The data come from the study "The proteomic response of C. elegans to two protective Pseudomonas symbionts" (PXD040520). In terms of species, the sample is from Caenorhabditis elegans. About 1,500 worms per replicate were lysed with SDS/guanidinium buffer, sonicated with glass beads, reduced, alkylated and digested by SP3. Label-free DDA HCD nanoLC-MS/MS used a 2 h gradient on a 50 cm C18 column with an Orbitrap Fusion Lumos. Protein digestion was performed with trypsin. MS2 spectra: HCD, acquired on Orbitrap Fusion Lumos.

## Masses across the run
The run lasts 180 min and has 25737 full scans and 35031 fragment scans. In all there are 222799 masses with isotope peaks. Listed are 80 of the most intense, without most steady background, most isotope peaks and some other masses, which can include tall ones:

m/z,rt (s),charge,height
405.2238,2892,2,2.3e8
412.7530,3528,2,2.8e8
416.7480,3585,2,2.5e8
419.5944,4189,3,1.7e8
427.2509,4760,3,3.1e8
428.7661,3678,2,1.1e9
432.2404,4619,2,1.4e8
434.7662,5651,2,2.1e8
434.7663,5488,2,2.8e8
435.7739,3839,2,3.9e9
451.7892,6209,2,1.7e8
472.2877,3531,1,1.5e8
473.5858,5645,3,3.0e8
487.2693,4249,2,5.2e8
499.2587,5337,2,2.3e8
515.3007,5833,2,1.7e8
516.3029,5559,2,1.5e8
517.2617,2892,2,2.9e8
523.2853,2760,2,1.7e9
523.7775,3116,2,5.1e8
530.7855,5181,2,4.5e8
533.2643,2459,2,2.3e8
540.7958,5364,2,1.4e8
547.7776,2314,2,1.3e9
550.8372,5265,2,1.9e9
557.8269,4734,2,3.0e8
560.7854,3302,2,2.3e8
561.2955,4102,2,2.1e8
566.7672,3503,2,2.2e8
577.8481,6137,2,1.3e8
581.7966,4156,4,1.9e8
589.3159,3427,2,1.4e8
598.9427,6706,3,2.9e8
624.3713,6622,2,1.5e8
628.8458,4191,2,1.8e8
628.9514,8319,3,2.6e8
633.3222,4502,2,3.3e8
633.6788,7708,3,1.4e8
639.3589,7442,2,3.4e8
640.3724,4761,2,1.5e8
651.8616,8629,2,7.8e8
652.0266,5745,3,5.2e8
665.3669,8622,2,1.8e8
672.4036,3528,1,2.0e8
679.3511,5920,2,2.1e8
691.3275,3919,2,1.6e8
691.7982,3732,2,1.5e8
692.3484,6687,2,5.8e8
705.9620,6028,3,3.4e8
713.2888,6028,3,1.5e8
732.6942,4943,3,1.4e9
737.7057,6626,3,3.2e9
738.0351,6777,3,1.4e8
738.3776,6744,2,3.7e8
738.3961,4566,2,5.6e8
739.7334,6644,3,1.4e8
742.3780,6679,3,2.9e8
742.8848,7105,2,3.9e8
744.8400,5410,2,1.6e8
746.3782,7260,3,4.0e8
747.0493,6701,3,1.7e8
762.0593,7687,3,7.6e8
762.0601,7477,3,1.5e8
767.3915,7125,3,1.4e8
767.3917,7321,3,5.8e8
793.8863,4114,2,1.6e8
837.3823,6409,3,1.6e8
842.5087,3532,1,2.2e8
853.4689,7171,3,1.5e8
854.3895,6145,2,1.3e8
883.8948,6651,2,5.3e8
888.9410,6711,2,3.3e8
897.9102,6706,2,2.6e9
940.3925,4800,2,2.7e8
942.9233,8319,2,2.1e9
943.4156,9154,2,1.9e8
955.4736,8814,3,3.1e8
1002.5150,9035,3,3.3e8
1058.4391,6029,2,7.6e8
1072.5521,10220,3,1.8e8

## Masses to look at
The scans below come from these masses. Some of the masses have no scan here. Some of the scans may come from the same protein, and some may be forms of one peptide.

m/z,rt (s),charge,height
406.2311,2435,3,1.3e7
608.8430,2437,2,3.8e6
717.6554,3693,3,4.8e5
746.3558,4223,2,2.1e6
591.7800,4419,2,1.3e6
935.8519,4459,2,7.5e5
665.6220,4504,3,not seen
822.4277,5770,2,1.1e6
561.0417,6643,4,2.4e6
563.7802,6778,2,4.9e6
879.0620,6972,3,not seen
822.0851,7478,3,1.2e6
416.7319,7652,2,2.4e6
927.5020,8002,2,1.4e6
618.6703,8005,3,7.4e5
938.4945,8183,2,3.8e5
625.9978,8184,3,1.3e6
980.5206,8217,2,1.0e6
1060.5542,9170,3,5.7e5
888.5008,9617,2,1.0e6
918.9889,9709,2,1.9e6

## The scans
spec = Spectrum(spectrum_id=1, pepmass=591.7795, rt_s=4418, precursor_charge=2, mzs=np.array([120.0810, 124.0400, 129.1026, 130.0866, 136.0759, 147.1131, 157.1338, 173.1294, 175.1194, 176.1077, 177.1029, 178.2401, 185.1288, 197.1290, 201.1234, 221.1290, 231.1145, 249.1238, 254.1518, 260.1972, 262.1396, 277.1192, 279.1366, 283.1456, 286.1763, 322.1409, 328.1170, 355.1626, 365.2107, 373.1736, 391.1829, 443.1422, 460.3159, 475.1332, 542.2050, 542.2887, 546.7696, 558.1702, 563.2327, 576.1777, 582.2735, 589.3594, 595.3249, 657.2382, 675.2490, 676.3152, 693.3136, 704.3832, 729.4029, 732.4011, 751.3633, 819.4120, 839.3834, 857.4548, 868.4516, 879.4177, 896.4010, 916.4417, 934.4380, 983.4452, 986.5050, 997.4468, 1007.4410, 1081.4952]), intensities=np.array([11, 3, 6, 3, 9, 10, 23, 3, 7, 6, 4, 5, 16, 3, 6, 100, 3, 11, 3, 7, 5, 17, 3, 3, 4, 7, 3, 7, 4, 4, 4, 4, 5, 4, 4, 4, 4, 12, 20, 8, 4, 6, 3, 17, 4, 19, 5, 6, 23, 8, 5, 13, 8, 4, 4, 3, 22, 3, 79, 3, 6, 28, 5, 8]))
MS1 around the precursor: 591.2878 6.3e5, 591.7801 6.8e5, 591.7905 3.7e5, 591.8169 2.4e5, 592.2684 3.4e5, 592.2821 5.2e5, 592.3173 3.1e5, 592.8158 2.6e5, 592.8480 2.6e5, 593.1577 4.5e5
Top hit: TFDDDETVIK (very strong)
Ions assigned:
* 120.0810 = Imm-F
* 129.1026 = y1-18
* 130.0866 = y1-17
* 147.1131 = y1
* 173.1294 = int. TV-28
* 201.1234 = int. TV
* 221.1290 = a2
* 231.1145 = b2-18
* 249.1238 = b2
* 260.1972 = y2
* 286.1763 = y5-18^2
* 460.3159 = y4
* 475.1332 = int. DDDE
* 589.3594 = y5
* 704.3832 = y6
* 819.4120 = y7
* 934.4380 = y8
Probable second peptide in the scan: ALTGYLGDEDK (2+, m/z 591.29): b2 185.1288, y2 262.1396, y3 391.1829, y5 563.2327, y6 676.3152, y7 839.3834, y8 896.4010, y9 997.4468

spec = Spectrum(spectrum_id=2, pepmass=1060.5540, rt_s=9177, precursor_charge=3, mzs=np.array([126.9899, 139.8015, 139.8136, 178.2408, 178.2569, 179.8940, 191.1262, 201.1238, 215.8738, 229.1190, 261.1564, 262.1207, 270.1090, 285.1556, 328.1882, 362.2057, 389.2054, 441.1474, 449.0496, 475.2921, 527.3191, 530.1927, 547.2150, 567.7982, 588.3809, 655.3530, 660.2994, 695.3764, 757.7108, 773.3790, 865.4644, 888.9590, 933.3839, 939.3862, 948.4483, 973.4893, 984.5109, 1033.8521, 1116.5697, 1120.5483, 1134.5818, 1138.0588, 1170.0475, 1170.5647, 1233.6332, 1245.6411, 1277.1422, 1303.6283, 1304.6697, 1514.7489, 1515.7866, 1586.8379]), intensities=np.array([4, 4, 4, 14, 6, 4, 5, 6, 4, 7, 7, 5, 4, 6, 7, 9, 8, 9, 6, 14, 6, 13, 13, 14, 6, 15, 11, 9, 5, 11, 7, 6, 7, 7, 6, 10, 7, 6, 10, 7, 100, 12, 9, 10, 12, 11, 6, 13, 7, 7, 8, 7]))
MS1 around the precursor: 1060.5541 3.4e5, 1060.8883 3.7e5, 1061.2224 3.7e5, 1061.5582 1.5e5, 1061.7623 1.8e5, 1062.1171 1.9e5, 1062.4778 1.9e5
Top hit: SSLTLTDNDIKDIVAVNFVPGDNYILTGGK (strong)
Ions assigned:
* 201.1238 = int. SL
* 229.1190 = int. DI
* 261.1564 = y3
* 262.1207 = int. NF
* 270.1090 = int. PGD
* 285.1556 = int. AVN
* 328.1882 = int. DIV
* 362.2057 = y4
* 389.2054 = b4
* 475.2921 = y5
* 547.2150 = int. PGDNY
* 567.7982 = y11^2
* 588.3809 = y6
* 660.2994 = int. PGDNYI
* 865.4644 = y8
* 1116.5697 = y11-18
* 1134.5818 = y11
* 1233.6332 = y12
* 1303.6283 = b12
* 1515.7866 = b14
* 1586.8379 = b15

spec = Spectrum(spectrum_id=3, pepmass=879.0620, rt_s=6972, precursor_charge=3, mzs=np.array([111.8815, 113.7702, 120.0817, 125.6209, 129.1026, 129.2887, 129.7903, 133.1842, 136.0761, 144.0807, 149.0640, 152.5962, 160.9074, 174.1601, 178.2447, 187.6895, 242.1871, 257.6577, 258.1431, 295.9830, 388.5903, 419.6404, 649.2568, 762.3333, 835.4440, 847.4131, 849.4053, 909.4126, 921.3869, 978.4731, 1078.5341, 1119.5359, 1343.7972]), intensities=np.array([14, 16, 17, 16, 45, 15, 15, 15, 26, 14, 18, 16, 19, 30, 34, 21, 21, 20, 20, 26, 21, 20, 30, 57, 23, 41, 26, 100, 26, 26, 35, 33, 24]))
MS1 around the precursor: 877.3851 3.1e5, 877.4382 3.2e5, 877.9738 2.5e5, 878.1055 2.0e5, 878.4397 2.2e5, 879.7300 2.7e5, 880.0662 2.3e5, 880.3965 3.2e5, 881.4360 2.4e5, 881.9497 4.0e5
Top hit: KEDM[Oxidation]EIFPLC[Carbamidomethyl]DYTQC[Carbamidomethyl]TVDVQK (strong)
Ions assigned:
* 120.0817 = Imm-F
* 129.1026 = y1-18
* 136.0761 = Imm-Y
* 258.1431 = b2
* 649.2568 = b5
* 762.3333 = b6
* 849.4053 = y7
* 909.4126 = b7
* 1078.5341 = y9
* 1119.5359 = b9

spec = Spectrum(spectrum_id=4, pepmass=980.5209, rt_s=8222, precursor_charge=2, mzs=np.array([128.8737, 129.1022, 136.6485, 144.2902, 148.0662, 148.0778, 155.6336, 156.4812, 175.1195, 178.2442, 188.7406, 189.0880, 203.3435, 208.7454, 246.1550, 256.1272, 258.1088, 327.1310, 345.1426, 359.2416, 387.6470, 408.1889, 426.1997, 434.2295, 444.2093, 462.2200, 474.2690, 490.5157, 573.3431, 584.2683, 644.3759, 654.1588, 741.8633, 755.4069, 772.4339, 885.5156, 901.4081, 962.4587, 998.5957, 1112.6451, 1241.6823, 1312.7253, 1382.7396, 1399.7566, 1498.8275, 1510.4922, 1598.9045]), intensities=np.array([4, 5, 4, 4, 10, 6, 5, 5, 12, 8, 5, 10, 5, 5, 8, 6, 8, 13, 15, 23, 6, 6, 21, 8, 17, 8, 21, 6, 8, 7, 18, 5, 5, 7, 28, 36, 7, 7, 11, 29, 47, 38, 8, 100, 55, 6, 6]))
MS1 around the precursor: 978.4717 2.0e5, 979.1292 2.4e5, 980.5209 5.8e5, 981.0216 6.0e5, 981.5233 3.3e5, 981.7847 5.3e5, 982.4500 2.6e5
Top hit: TSSSVVSAENIIQAVDIAR (very strong)
Ions assigned:
* 175.1195 = y1
* 189.0880 = b2
* 246.1550 = y2
* 258.1088 = b3-18
* 345.1426 = b4-18
* 359.2416 = y3
* 444.2093 = b5-18
* 462.2200 = b5
* 474.2690 = y4
* 573.3431 = y5
* 644.3759 = y6
* 755.4069 = y7-17
* 772.4339 = y7
* 885.5156 = y8
* 998.5957 = y9
* 1112.6451 = y10
* 1241.6823 = y11
* 1312.7253 = y12
* 1382.7396 = y13-17
* 1399.7566 = y13
* 1498.8275 = y14

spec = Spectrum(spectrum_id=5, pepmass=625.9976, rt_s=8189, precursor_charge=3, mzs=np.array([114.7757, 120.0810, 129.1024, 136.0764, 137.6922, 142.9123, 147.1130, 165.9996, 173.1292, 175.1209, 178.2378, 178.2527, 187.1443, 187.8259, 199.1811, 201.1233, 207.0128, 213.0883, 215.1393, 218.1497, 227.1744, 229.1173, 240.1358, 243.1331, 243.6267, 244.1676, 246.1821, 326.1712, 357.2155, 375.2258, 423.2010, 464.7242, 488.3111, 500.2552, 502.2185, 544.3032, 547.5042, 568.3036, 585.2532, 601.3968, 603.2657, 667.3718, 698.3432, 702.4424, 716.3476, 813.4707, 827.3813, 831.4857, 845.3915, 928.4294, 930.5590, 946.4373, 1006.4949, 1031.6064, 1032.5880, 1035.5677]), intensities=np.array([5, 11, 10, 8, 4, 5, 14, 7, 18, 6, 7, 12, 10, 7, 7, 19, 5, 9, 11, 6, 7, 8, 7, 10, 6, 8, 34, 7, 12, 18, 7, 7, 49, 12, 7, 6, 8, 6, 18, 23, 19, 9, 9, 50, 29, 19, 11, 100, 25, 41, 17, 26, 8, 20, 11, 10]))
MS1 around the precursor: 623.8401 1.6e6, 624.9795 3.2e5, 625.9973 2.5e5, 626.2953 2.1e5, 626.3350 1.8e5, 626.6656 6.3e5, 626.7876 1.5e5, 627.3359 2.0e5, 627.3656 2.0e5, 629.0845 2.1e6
Top hit: DKEETLETVETILEVK (very strong)
Ions assigned:
* 129.1024 = y1-18
* 147.1130 = y1
* 173.1292 = int. TV-28
* 187.1443 = int. TL-28
* 199.1811 = int. IL-28
* 201.1233 = int. TV
* 215.1393 = int. TL
* 227.1744 = int. IL
* 229.1173 = int. VE
* 243.1331 = int. LE
* 246.1821 = y2
* 357.2155 = y3-18
* 375.2258 = y3
* 423.2010 = b7^2
* 464.7242 = b8-18^2
* 488.3111 = y4
* 502.2185 = b4
* 585.2532 = b5-18
* 601.3968 = y5
* 603.2657 = b5
* 698.3432 = b6-18
* 702.4424 = y6
* 716.3476 = b6
* 813.4707 = y7-18
* 827.3813 = b7-18
* 831.4857 = y7
* 845.3915 = b7
* 928.4294 = b8-18
* 930.5590 = y8
* 946.4373 = b8
* 1031.6064 = y9

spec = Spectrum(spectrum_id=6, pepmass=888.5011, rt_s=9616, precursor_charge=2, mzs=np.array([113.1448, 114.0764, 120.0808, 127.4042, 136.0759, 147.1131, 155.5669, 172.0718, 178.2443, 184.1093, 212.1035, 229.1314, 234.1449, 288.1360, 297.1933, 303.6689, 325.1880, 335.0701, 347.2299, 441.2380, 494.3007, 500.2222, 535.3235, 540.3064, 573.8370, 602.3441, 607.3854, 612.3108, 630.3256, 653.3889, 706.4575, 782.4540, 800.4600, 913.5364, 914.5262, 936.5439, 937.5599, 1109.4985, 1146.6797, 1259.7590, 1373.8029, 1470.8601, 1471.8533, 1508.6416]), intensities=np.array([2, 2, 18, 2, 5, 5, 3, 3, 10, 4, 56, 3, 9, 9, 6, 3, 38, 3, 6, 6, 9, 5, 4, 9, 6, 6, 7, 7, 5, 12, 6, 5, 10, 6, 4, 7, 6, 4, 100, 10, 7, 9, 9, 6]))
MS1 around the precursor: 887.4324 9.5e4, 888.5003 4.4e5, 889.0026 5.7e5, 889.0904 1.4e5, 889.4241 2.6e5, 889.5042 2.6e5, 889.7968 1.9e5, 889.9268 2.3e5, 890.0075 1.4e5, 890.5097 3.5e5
Top hit: ASFPNLPLTEVLFLSK (very strong)
Ions assigned:
* 120.0808 = Imm-F
* 147.1131 = y1
* 184.1093 = int. PN-28
* 212.1035 = int. PN
* 234.1449 = y2
* 288.1360 = b3-18
* 325.1880 = int. PNL
* 347.2299 = y3
* 441.2380 = int. PLTE
* 494.3007 = y4
* 500.2222 = b5-17
* 535.3235 = int. PNLPL
* 540.3064 = int. PLTEV
* 573.8370 = y10^2
* 607.3854 = y5
* 612.3108 = b6-18
* 630.3256 = b6
* 653.3889 = int. PLTEVL
* 706.4575 = y6
* 800.4600 = y14-18^2
* 936.5439 = y8
* 1146.6797 = y10
* 1259.7590 = y11
* 1373.8029 = y12
* 1470.8601 = y13
* 1471.8533 = y13+i

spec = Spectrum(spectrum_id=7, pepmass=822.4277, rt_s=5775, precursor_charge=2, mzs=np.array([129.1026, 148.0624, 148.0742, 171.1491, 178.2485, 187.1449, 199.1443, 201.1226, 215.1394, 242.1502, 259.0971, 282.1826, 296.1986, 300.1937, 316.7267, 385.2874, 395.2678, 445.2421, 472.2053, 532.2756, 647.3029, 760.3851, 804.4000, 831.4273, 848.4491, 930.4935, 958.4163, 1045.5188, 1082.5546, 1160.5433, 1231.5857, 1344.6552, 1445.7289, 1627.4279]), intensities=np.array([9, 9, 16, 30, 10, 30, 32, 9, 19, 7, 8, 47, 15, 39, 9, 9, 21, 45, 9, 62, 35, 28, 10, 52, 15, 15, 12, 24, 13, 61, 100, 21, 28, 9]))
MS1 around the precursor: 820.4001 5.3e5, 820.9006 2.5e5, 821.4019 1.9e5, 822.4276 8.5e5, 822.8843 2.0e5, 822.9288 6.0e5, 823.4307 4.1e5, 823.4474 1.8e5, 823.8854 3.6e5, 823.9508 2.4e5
Top hit: VVTIADDVAIDSPNSK (very strong)
Ions assigned:
* 129.1026 = y1-18
* 171.1491 = a2
* 187.1449 = int. TI-28
* 199.1443 = b2
* 201.1226 = int. VT
* 215.1394 = int. TI
* 282.1826 = b3-18
* 300.1937 = b3
* 395.2678 = b4-18
* 445.2421 = y4
* 532.2756 = y5
* 647.3029 = y6
* 760.3851 = y7
* 831.4273 = y8
* 930.4935 = y9
* 1045.5188 = y10
* 1160.5433 = y11
* 1231.5857 = y12
* 1344.6552 = y13
* 1445.7289 = y14

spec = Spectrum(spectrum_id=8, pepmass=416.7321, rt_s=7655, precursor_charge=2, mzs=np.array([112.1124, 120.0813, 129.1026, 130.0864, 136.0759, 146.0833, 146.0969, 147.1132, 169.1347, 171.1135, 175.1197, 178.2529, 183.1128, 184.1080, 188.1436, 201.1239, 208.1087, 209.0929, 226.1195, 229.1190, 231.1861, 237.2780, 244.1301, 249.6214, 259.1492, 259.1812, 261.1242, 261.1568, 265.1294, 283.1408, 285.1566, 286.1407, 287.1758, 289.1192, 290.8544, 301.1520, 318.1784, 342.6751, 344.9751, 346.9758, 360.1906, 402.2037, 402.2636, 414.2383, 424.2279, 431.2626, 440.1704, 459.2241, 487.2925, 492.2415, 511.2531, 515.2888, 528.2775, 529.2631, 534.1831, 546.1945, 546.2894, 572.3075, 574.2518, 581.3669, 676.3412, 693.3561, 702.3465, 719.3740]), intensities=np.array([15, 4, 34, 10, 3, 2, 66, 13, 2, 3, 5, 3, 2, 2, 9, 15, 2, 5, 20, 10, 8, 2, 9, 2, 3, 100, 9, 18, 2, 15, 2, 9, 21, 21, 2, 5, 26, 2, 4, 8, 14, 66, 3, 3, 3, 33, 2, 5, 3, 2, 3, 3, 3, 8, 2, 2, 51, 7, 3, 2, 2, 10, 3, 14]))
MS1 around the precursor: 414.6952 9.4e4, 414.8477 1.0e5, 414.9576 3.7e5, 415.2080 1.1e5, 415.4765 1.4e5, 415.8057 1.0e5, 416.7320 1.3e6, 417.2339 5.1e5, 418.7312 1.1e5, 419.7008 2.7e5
Top hit: [Delta:H(2)C(2)]-IFDLGNK (moderate)
Ions assigned:
* 112.1124 = a1
* 120.0813 = Imm-F
* 129.1026 = y1-18
* 130.0864 = y1-17
* 147.1132 = y1
* 171.1135 = int. LG
* 201.1239 = int. DL-28
* 229.1190 = int. DL
* 244.1301 = y2-17
* 259.1812 = a2
* 261.1568 = y2
* 285.1566 = int. LGN
* 286.1407 = int. DLG
* 287.1758 = b2
* 301.1520 = y3-17
* 318.1784 = y3
* 402.2037 = b3
* 414.2383 = y4-17
* 431.2626 = y4
* 487.2925 = a4
* 515.2888 = b4
* 528.2775 = y5-18
* 529.2631 = y5-17
* 546.2894 = y5
* 572.3075 = b5
* 693.3561 = y6

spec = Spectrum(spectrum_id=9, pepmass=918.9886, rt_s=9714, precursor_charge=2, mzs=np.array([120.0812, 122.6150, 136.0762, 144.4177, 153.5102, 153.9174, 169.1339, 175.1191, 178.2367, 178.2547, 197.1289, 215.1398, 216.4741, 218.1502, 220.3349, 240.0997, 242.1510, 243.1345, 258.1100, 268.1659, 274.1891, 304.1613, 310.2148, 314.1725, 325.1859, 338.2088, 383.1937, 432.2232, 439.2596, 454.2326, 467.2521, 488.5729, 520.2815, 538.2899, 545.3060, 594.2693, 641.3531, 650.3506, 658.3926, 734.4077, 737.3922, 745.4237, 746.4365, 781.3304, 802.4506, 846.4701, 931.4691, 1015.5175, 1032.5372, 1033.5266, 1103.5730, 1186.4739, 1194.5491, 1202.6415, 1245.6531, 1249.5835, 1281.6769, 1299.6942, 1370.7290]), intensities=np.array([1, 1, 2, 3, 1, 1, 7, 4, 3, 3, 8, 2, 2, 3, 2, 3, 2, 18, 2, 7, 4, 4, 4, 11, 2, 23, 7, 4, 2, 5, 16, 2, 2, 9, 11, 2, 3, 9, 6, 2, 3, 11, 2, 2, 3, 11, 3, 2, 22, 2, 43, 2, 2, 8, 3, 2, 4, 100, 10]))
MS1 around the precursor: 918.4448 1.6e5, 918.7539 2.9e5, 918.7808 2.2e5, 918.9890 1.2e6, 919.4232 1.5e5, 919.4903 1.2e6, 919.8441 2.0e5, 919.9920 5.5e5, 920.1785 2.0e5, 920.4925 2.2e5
Top hit: [Gln->pyro-Glu]-QLLEAPVADATSILQER (very strong)
Ions assigned:
* 175.1191 = y1
* 197.1289 = a2
* 215.1398 = int. LE-28
* 240.0997 = int. QE-18
* 242.1510 = int. LQ
* 243.1345 = int. LE
* 258.1100 = int. QE
* 268.1659 = int. APV
* 304.1613 = y2
* 310.2148 = a3
* 314.1725 = int. LEA
* 338.2088 = b3
* 383.1937 = int. PVAD
* 432.2232 = y3
* 439.2596 = a4
* 454.2326 = int. PVADA
* 467.2521 = b4
* 520.2815 = b5-18
* 538.2899 = b5
* 545.3060 = y4
* 650.3506 = y12^2
* 658.3926 = y5
* 734.4077 = b7
* 745.4237 = y6
* 846.4701 = y7
* 1015.5175 = y9-17
* 1032.5372 = y9
* 1103.5730 = y10
* 1202.6415 = y11
* 1281.6769 = y12-18
* 1299.6942 = y12
* 1370.7290 = y13

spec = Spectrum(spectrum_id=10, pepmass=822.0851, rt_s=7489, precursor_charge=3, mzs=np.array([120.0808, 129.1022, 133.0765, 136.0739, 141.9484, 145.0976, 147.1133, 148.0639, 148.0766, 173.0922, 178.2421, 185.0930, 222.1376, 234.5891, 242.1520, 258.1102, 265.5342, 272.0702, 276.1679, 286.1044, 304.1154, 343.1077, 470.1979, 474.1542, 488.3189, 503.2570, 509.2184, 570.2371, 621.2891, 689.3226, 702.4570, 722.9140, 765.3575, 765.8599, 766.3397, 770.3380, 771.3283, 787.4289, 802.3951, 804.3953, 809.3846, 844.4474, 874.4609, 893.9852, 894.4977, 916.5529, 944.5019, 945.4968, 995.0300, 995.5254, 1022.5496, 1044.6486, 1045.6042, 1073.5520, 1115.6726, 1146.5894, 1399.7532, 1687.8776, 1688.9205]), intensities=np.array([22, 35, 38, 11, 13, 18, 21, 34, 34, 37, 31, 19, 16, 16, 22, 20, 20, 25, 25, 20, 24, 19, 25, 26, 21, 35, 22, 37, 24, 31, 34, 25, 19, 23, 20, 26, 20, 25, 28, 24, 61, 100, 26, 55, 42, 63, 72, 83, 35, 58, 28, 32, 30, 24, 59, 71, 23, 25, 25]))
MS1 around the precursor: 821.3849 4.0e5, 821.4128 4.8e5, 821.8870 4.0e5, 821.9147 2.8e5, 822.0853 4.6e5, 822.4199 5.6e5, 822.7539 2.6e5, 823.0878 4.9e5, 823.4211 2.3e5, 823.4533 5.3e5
Top hit: ATSDTTTVNEDDVAKDVTILVTR (very strong)
Ions assigned:
* 145.0976 = a2
* 173.0922 = b2
* 276.1679 = y2
* 286.1044 = int. TSD-18
* 304.1154 = int. TSD
* 488.3189 = y4
* 702.4570 = y6
* 722.9140 = y13^2
* 765.8599 = b15-18^2
* 766.3397 = b15-17^2
* 787.4289 = y14^2
* 844.4474 = y15^2
* 893.9852 = y16^2
* 916.5529 = y8
* 944.5019 = y17^2
* 995.0300 = y18^2
* 995.5254 = y18^2+i
* 1044.6486 = y9
* 1115.6726 = y10
* 1146.5894 = y21^2
* 1687.8776 = y15

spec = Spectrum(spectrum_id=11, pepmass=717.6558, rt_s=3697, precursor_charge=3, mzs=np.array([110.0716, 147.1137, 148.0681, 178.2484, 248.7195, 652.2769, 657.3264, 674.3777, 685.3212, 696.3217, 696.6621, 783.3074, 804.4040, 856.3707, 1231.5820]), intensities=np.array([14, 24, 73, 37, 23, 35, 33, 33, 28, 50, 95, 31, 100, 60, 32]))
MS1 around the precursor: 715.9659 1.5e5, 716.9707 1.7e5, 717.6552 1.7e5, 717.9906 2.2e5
Top hit: RANVDTFPAC[Carbamidomethyl]VHMM[Oxidation]SNER (moderate); or RANVDTFPAC[Carbamidomethyl]VHM[Oxidation]MSNER (very weak)
Ions assigned (first sequence):
* 110.0716 = Imm-H
* 652.2769 = y5
* 657.3264 = b6
* 696.3217 = parent-64^3
* 696.6621 = parent-64^3+i
* 783.3074 = y6
* 804.4040 = b7
* 856.3707 = y7-64
* 1231.5820 = b11

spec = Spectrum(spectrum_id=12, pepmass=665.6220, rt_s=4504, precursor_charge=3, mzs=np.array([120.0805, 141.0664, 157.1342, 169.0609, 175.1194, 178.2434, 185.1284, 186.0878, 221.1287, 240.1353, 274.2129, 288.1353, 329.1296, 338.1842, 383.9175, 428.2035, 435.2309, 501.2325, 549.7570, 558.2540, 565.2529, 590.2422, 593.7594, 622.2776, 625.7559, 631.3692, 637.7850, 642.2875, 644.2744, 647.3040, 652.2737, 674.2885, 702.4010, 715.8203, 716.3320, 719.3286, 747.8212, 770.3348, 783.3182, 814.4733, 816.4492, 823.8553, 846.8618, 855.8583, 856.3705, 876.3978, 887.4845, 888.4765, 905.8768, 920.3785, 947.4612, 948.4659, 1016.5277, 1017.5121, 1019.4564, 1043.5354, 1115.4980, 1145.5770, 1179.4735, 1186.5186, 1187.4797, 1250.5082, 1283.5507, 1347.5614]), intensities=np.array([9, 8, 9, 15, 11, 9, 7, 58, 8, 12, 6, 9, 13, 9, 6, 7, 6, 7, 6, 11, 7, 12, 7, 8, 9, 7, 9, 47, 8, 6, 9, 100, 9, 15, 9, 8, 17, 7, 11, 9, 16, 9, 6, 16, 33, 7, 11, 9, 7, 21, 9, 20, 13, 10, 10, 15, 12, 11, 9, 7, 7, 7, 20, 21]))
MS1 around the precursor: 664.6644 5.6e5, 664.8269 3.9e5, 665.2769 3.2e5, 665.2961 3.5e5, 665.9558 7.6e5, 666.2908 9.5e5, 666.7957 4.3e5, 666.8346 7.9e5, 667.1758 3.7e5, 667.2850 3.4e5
Top hit: ANVDTFPAC[Carbamidomethyl]VHMM[Oxidation]SNER (strong)
Ions assigned:
* 120.0805 = Imm-F
* 169.0609 = b2-17
* 175.1194 = y1
* 186.0878 = b2
* 329.1296 = int. PAC[Carbamidomethyl]
* 501.2325 = b5
* 565.2529 = int. PAC[Carbamidomethyl]VH
* 590.2422 = y9^2
* 593.7594 = y10-64^2
* 625.7559 = y10^2
* 642.2875 = y11-64^2
* 652.2737 = y5
* 674.2885 = y11^2
* 715.8203 = y12-64^2
* 747.8212 = y12^2
* 783.3182 = y6
* 823.8553 = y14-64^2
* 846.8618 = y14-18^2
* 855.8583 = y14^2
* 856.3705 = y7-64
* 920.3785 = y7
* 1019.4564 = y8
* 1179.4735 = y9
* 1186.5186 = y10-64
* 1250.5082 = y10
* 1347.5614 = y11

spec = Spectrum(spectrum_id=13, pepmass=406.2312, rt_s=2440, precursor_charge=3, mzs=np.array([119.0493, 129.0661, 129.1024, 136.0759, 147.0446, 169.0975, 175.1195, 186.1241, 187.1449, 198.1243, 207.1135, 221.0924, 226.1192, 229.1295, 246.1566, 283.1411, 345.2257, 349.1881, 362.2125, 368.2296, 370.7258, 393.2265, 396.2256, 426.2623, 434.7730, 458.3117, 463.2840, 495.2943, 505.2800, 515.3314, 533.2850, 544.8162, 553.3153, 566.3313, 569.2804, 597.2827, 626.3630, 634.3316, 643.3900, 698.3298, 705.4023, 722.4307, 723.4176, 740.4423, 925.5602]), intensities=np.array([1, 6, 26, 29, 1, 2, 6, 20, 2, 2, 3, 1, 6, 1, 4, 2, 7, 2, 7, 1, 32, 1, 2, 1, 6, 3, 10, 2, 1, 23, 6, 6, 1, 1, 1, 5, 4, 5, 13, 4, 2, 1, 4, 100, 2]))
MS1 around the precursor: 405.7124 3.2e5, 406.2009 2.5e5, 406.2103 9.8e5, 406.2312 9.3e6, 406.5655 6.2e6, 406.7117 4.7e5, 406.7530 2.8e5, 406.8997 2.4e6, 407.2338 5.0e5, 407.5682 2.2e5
Top hit: GAYGKPQGLVAR (very strong)
Ions assigned:
* 129.0661 = b2
* 136.0759 = Imm-Y
* 175.1195 = y1
* 186.1241 = int. GK
* 198.1243 = int. PQ-28
* 221.0924 = int. YG
* 226.1192 = int. PQ
* 229.1295 = y2-17
* 246.1566 = y2
* 283.1411 = int. PQG
* 345.2257 = y3
* 349.1881 = int. YGK
* 362.2125 = y7-17^2
* 370.7258 = y7^2
* 396.2256 = int. PQGL
* 426.2623 = y8-17^2
* 434.7730 = y8^2
* 458.3117 = y4
* 463.2840 = y9^2
* 495.2943 = int. PQGLV
* 515.3314 = y5
* 544.8162 = y10^2
* 566.3313 = int. PQGLVA
* 626.3630 = y6-17
* 643.3900 = y6
* 723.4176 = y7-17
* 740.4423 = y7
* 925.5602 = y9

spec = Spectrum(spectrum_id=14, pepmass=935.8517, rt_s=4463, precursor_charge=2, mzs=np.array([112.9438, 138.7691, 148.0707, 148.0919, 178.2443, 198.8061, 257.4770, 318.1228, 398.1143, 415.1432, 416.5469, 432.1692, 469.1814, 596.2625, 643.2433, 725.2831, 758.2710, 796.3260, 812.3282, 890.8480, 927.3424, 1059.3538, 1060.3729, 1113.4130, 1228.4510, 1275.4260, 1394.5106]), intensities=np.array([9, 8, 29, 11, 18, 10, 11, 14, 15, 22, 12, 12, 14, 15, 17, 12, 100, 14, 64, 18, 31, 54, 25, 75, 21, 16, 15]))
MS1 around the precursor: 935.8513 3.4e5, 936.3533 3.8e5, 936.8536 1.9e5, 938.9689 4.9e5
Top hit: C[Pyro-carbamidomethyl]RDVEDGEDSEFNC[Carbamidomethyl]R (weak)
Ions assigned:
* 318.1228 = y2-17
* 398.1143 = b3-17
* 415.1432 = b3
* 432.1692 = y3-17
* 596.2625 = y4
* 643.2433 = b5
* 725.2831 = y5
* 758.2710 = b6
* 812.3282 = y6
* 927.3424 = parent-17^2
* 1059.3538 = b9
* 1113.4130 = y9
* 1228.4510 = y10
* 1275.4260 = b11

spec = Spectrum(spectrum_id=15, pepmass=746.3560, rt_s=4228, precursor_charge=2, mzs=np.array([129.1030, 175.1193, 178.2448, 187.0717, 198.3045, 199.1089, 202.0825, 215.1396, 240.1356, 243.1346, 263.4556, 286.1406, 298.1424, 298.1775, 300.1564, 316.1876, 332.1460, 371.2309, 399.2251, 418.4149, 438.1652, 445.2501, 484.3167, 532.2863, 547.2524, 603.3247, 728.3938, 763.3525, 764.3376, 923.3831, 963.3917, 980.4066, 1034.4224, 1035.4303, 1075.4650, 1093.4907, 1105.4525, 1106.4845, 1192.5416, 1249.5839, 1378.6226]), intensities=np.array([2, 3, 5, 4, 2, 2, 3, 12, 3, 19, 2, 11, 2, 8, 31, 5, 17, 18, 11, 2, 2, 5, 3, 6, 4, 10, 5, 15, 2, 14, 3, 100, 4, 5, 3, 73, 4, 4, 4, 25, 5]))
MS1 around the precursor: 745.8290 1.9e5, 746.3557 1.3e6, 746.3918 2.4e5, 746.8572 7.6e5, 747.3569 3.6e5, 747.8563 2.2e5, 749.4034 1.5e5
Top hit: IEGVLGC[Carbamidomethyl]C[Carbamidomethyl]ASGNVR (very strong)
Ions assigned:
* 175.1193 = y1
* 187.0717 = int. EG
* 215.1396 = a2
* 243.1346 = b2
* 286.1406 = int. EGV
* 300.1564 = b3
* 371.2309 = a4
* 399.2251 = b4
* 445.2501 = y4
* 532.2863 = y5
* 547.2524 = y10^2
* 603.3247 = y6
* 763.3525 = y7
* 923.3831 = y8
* 980.4066 = y9
* 1093.4907 = y10
* 1249.5839 = y12
* 1378.6226 = y13

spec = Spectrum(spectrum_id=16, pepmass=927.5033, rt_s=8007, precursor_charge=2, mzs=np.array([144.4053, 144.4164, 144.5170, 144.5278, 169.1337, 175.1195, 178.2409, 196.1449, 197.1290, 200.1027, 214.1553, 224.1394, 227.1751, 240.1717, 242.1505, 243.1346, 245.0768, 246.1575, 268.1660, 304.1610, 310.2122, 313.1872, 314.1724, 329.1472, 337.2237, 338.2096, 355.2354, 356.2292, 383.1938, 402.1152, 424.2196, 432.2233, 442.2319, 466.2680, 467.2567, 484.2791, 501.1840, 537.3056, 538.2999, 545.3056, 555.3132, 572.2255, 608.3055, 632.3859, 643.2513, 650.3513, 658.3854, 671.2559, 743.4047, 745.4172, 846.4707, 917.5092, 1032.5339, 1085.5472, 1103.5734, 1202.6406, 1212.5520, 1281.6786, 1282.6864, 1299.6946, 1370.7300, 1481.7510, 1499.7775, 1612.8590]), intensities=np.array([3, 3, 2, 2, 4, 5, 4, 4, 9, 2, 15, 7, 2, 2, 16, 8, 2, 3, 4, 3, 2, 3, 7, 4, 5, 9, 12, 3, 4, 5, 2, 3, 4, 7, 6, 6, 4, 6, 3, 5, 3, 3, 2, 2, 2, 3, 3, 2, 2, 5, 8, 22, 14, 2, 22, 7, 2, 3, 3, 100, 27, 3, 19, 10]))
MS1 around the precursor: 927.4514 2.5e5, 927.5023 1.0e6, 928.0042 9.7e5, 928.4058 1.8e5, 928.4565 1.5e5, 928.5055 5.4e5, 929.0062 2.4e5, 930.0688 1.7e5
Against scan 9, this peptide measures about 17.03 Da heavier. Shared peaks include that scan's y6, y7, y9, y10, y11, y12, y12^2 and y13. Shifted by that mass: scan 9's b3 to 355.2354, b4 to 484.2791, b5 to 555.3132.
Top hit: QLLEAPVADATSILQER (very strong)
Ions assigned:
* 169.1337 = int. PV-28
* 175.1195 = y1
* 197.1290 = int. PV
* 214.1553 = a2
* 224.1394 = b2-18
* 227.1751 = int. LL
* 242.1505 = b2
* 243.1346 = int. LE
* 268.1660 = int. APV
* 304.1610 = y2
* 314.1724 = int. LEA
* 337.2237 = b3-18
* 338.2096 = b3-17
* 355.2354 = b3
* 383.1938 = int. PVAD
* 432.2233 = y3
* 466.2680 = b4-18
* 484.2791 = b4
* 537.3056 = b5-18
* 545.3056 = y4
* 555.3132 = b5
* 650.3513 = y12^2
* 658.3854 = y5
* 745.4172 = y6
* 846.4707 = y7
* 917.5092 = y8
* 1032.5339 = y9
* 1103.5734 = y10
* 1202.6406 = y11
* 1281.6786 = y12-18
* 1282.6864 = y12-18+i
* 1299.6946 = y12
* 1370.7300 = y13
* 1481.7510 = y14-18
* 1499.7775 = y14
* 1612.8590 = y15

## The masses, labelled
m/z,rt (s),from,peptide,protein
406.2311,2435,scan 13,GAYGKPQGLVAR,rpl-10L
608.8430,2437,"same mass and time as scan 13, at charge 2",GAYGKPQGLVAR,rpl-10L
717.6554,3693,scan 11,RANVDTFPAC[Carbamidomethyl]VHMM[Oxidation]SNER (site uncertain),rpl-10L
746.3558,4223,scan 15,IEGVLGC[Carbamidomethyl]C[Carbamidomethyl]ASGNVR,sec-23
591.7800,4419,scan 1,TFDDDETVIK,del-6
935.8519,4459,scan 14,C[Pyro-carbamidomethyl]RDVEDGEDSEFNC[Carbamidomethyl]R (only a guess),"del-6, if the peptide is right"
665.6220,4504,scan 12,ANVDTFPAC[Carbamidomethyl]VHMM[Oxidation]SNER,rpl-10L
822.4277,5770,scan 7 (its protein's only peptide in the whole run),VVTIADDVAIDSPNSK,Triokinase/FMN cyclase (Q9N5C4) (rests on one peptide)
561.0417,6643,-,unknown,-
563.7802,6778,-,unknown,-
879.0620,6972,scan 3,KEDM[Oxidation]EIFPLC[Carbamidomethyl]DYTQC[Carbamidomethyl]TVDVQK,del-6
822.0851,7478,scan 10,ATSDTTTVNEDDVAKDVTILVTR,Small-subunit processome Utp12 domain-containing protein (Q19433)
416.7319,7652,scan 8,[Delta:H(2)C(2)]-IFDLGNK (uncertain),"rpl-10L, if the peptide is right"
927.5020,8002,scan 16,QLLEAPVADATSILQER,sec-23
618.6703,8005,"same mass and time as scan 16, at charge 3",QLLEAPVADATSILQER,sec-23
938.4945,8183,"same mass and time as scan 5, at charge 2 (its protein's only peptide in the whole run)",DKEETLETVETILEVK,G-patch domain-containing protein (Q22705) (rests on one peptide)
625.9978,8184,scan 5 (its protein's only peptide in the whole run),DKEETLETVETILEVK,G-patch domain-containing protein (Q22705) (rests on one peptide)
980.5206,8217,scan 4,TSSSVVSAENIIQAVDIAR,Small-subunit processome Utp12 domain-containing protein (Q19433)
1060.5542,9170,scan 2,SSLTLTDNDIKDIVAVNFVPGDNYILTGGK,Small-subunit processome Utp12 domain-containing protein (Q19433)
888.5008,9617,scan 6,ASFPNLPLTEVLFLSK,set-18
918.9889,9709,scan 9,[Gln->pyro-Glu]-QLLEAPVADATSILQER,sec-23

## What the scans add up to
- Scans 1 and 3: 2 peptides of Amiloride-sensitive sodium channel (del-6, Q8MPW0). These scans cover residues 219-228 and 377-397 of its 577 residues. Scan 14 may belong here too.
- Scans 2, 4 and 10: 3 peptides of Small-subunit processome Utp12 domain-containing protein (CELE_F13H8.2, Q19433). These scans cover residues 320-342, 442-471 and 746-764 of its 929 residues.
- Scans 9, 15 and 16: 2 peptides of Protein transport protein SEC23 (sec-23, Q9U2Z1). These scans cover residues 473-486 and 741-757 of its 821 residues.
- Scans 11, 12 and 13: 3 peptides of Large ribosomal subunit protein uL16 (rpl-10L, Q09533). These scans cover residues 40-57 and 117-128 of its 214 residues. Scan 8 may belong here too.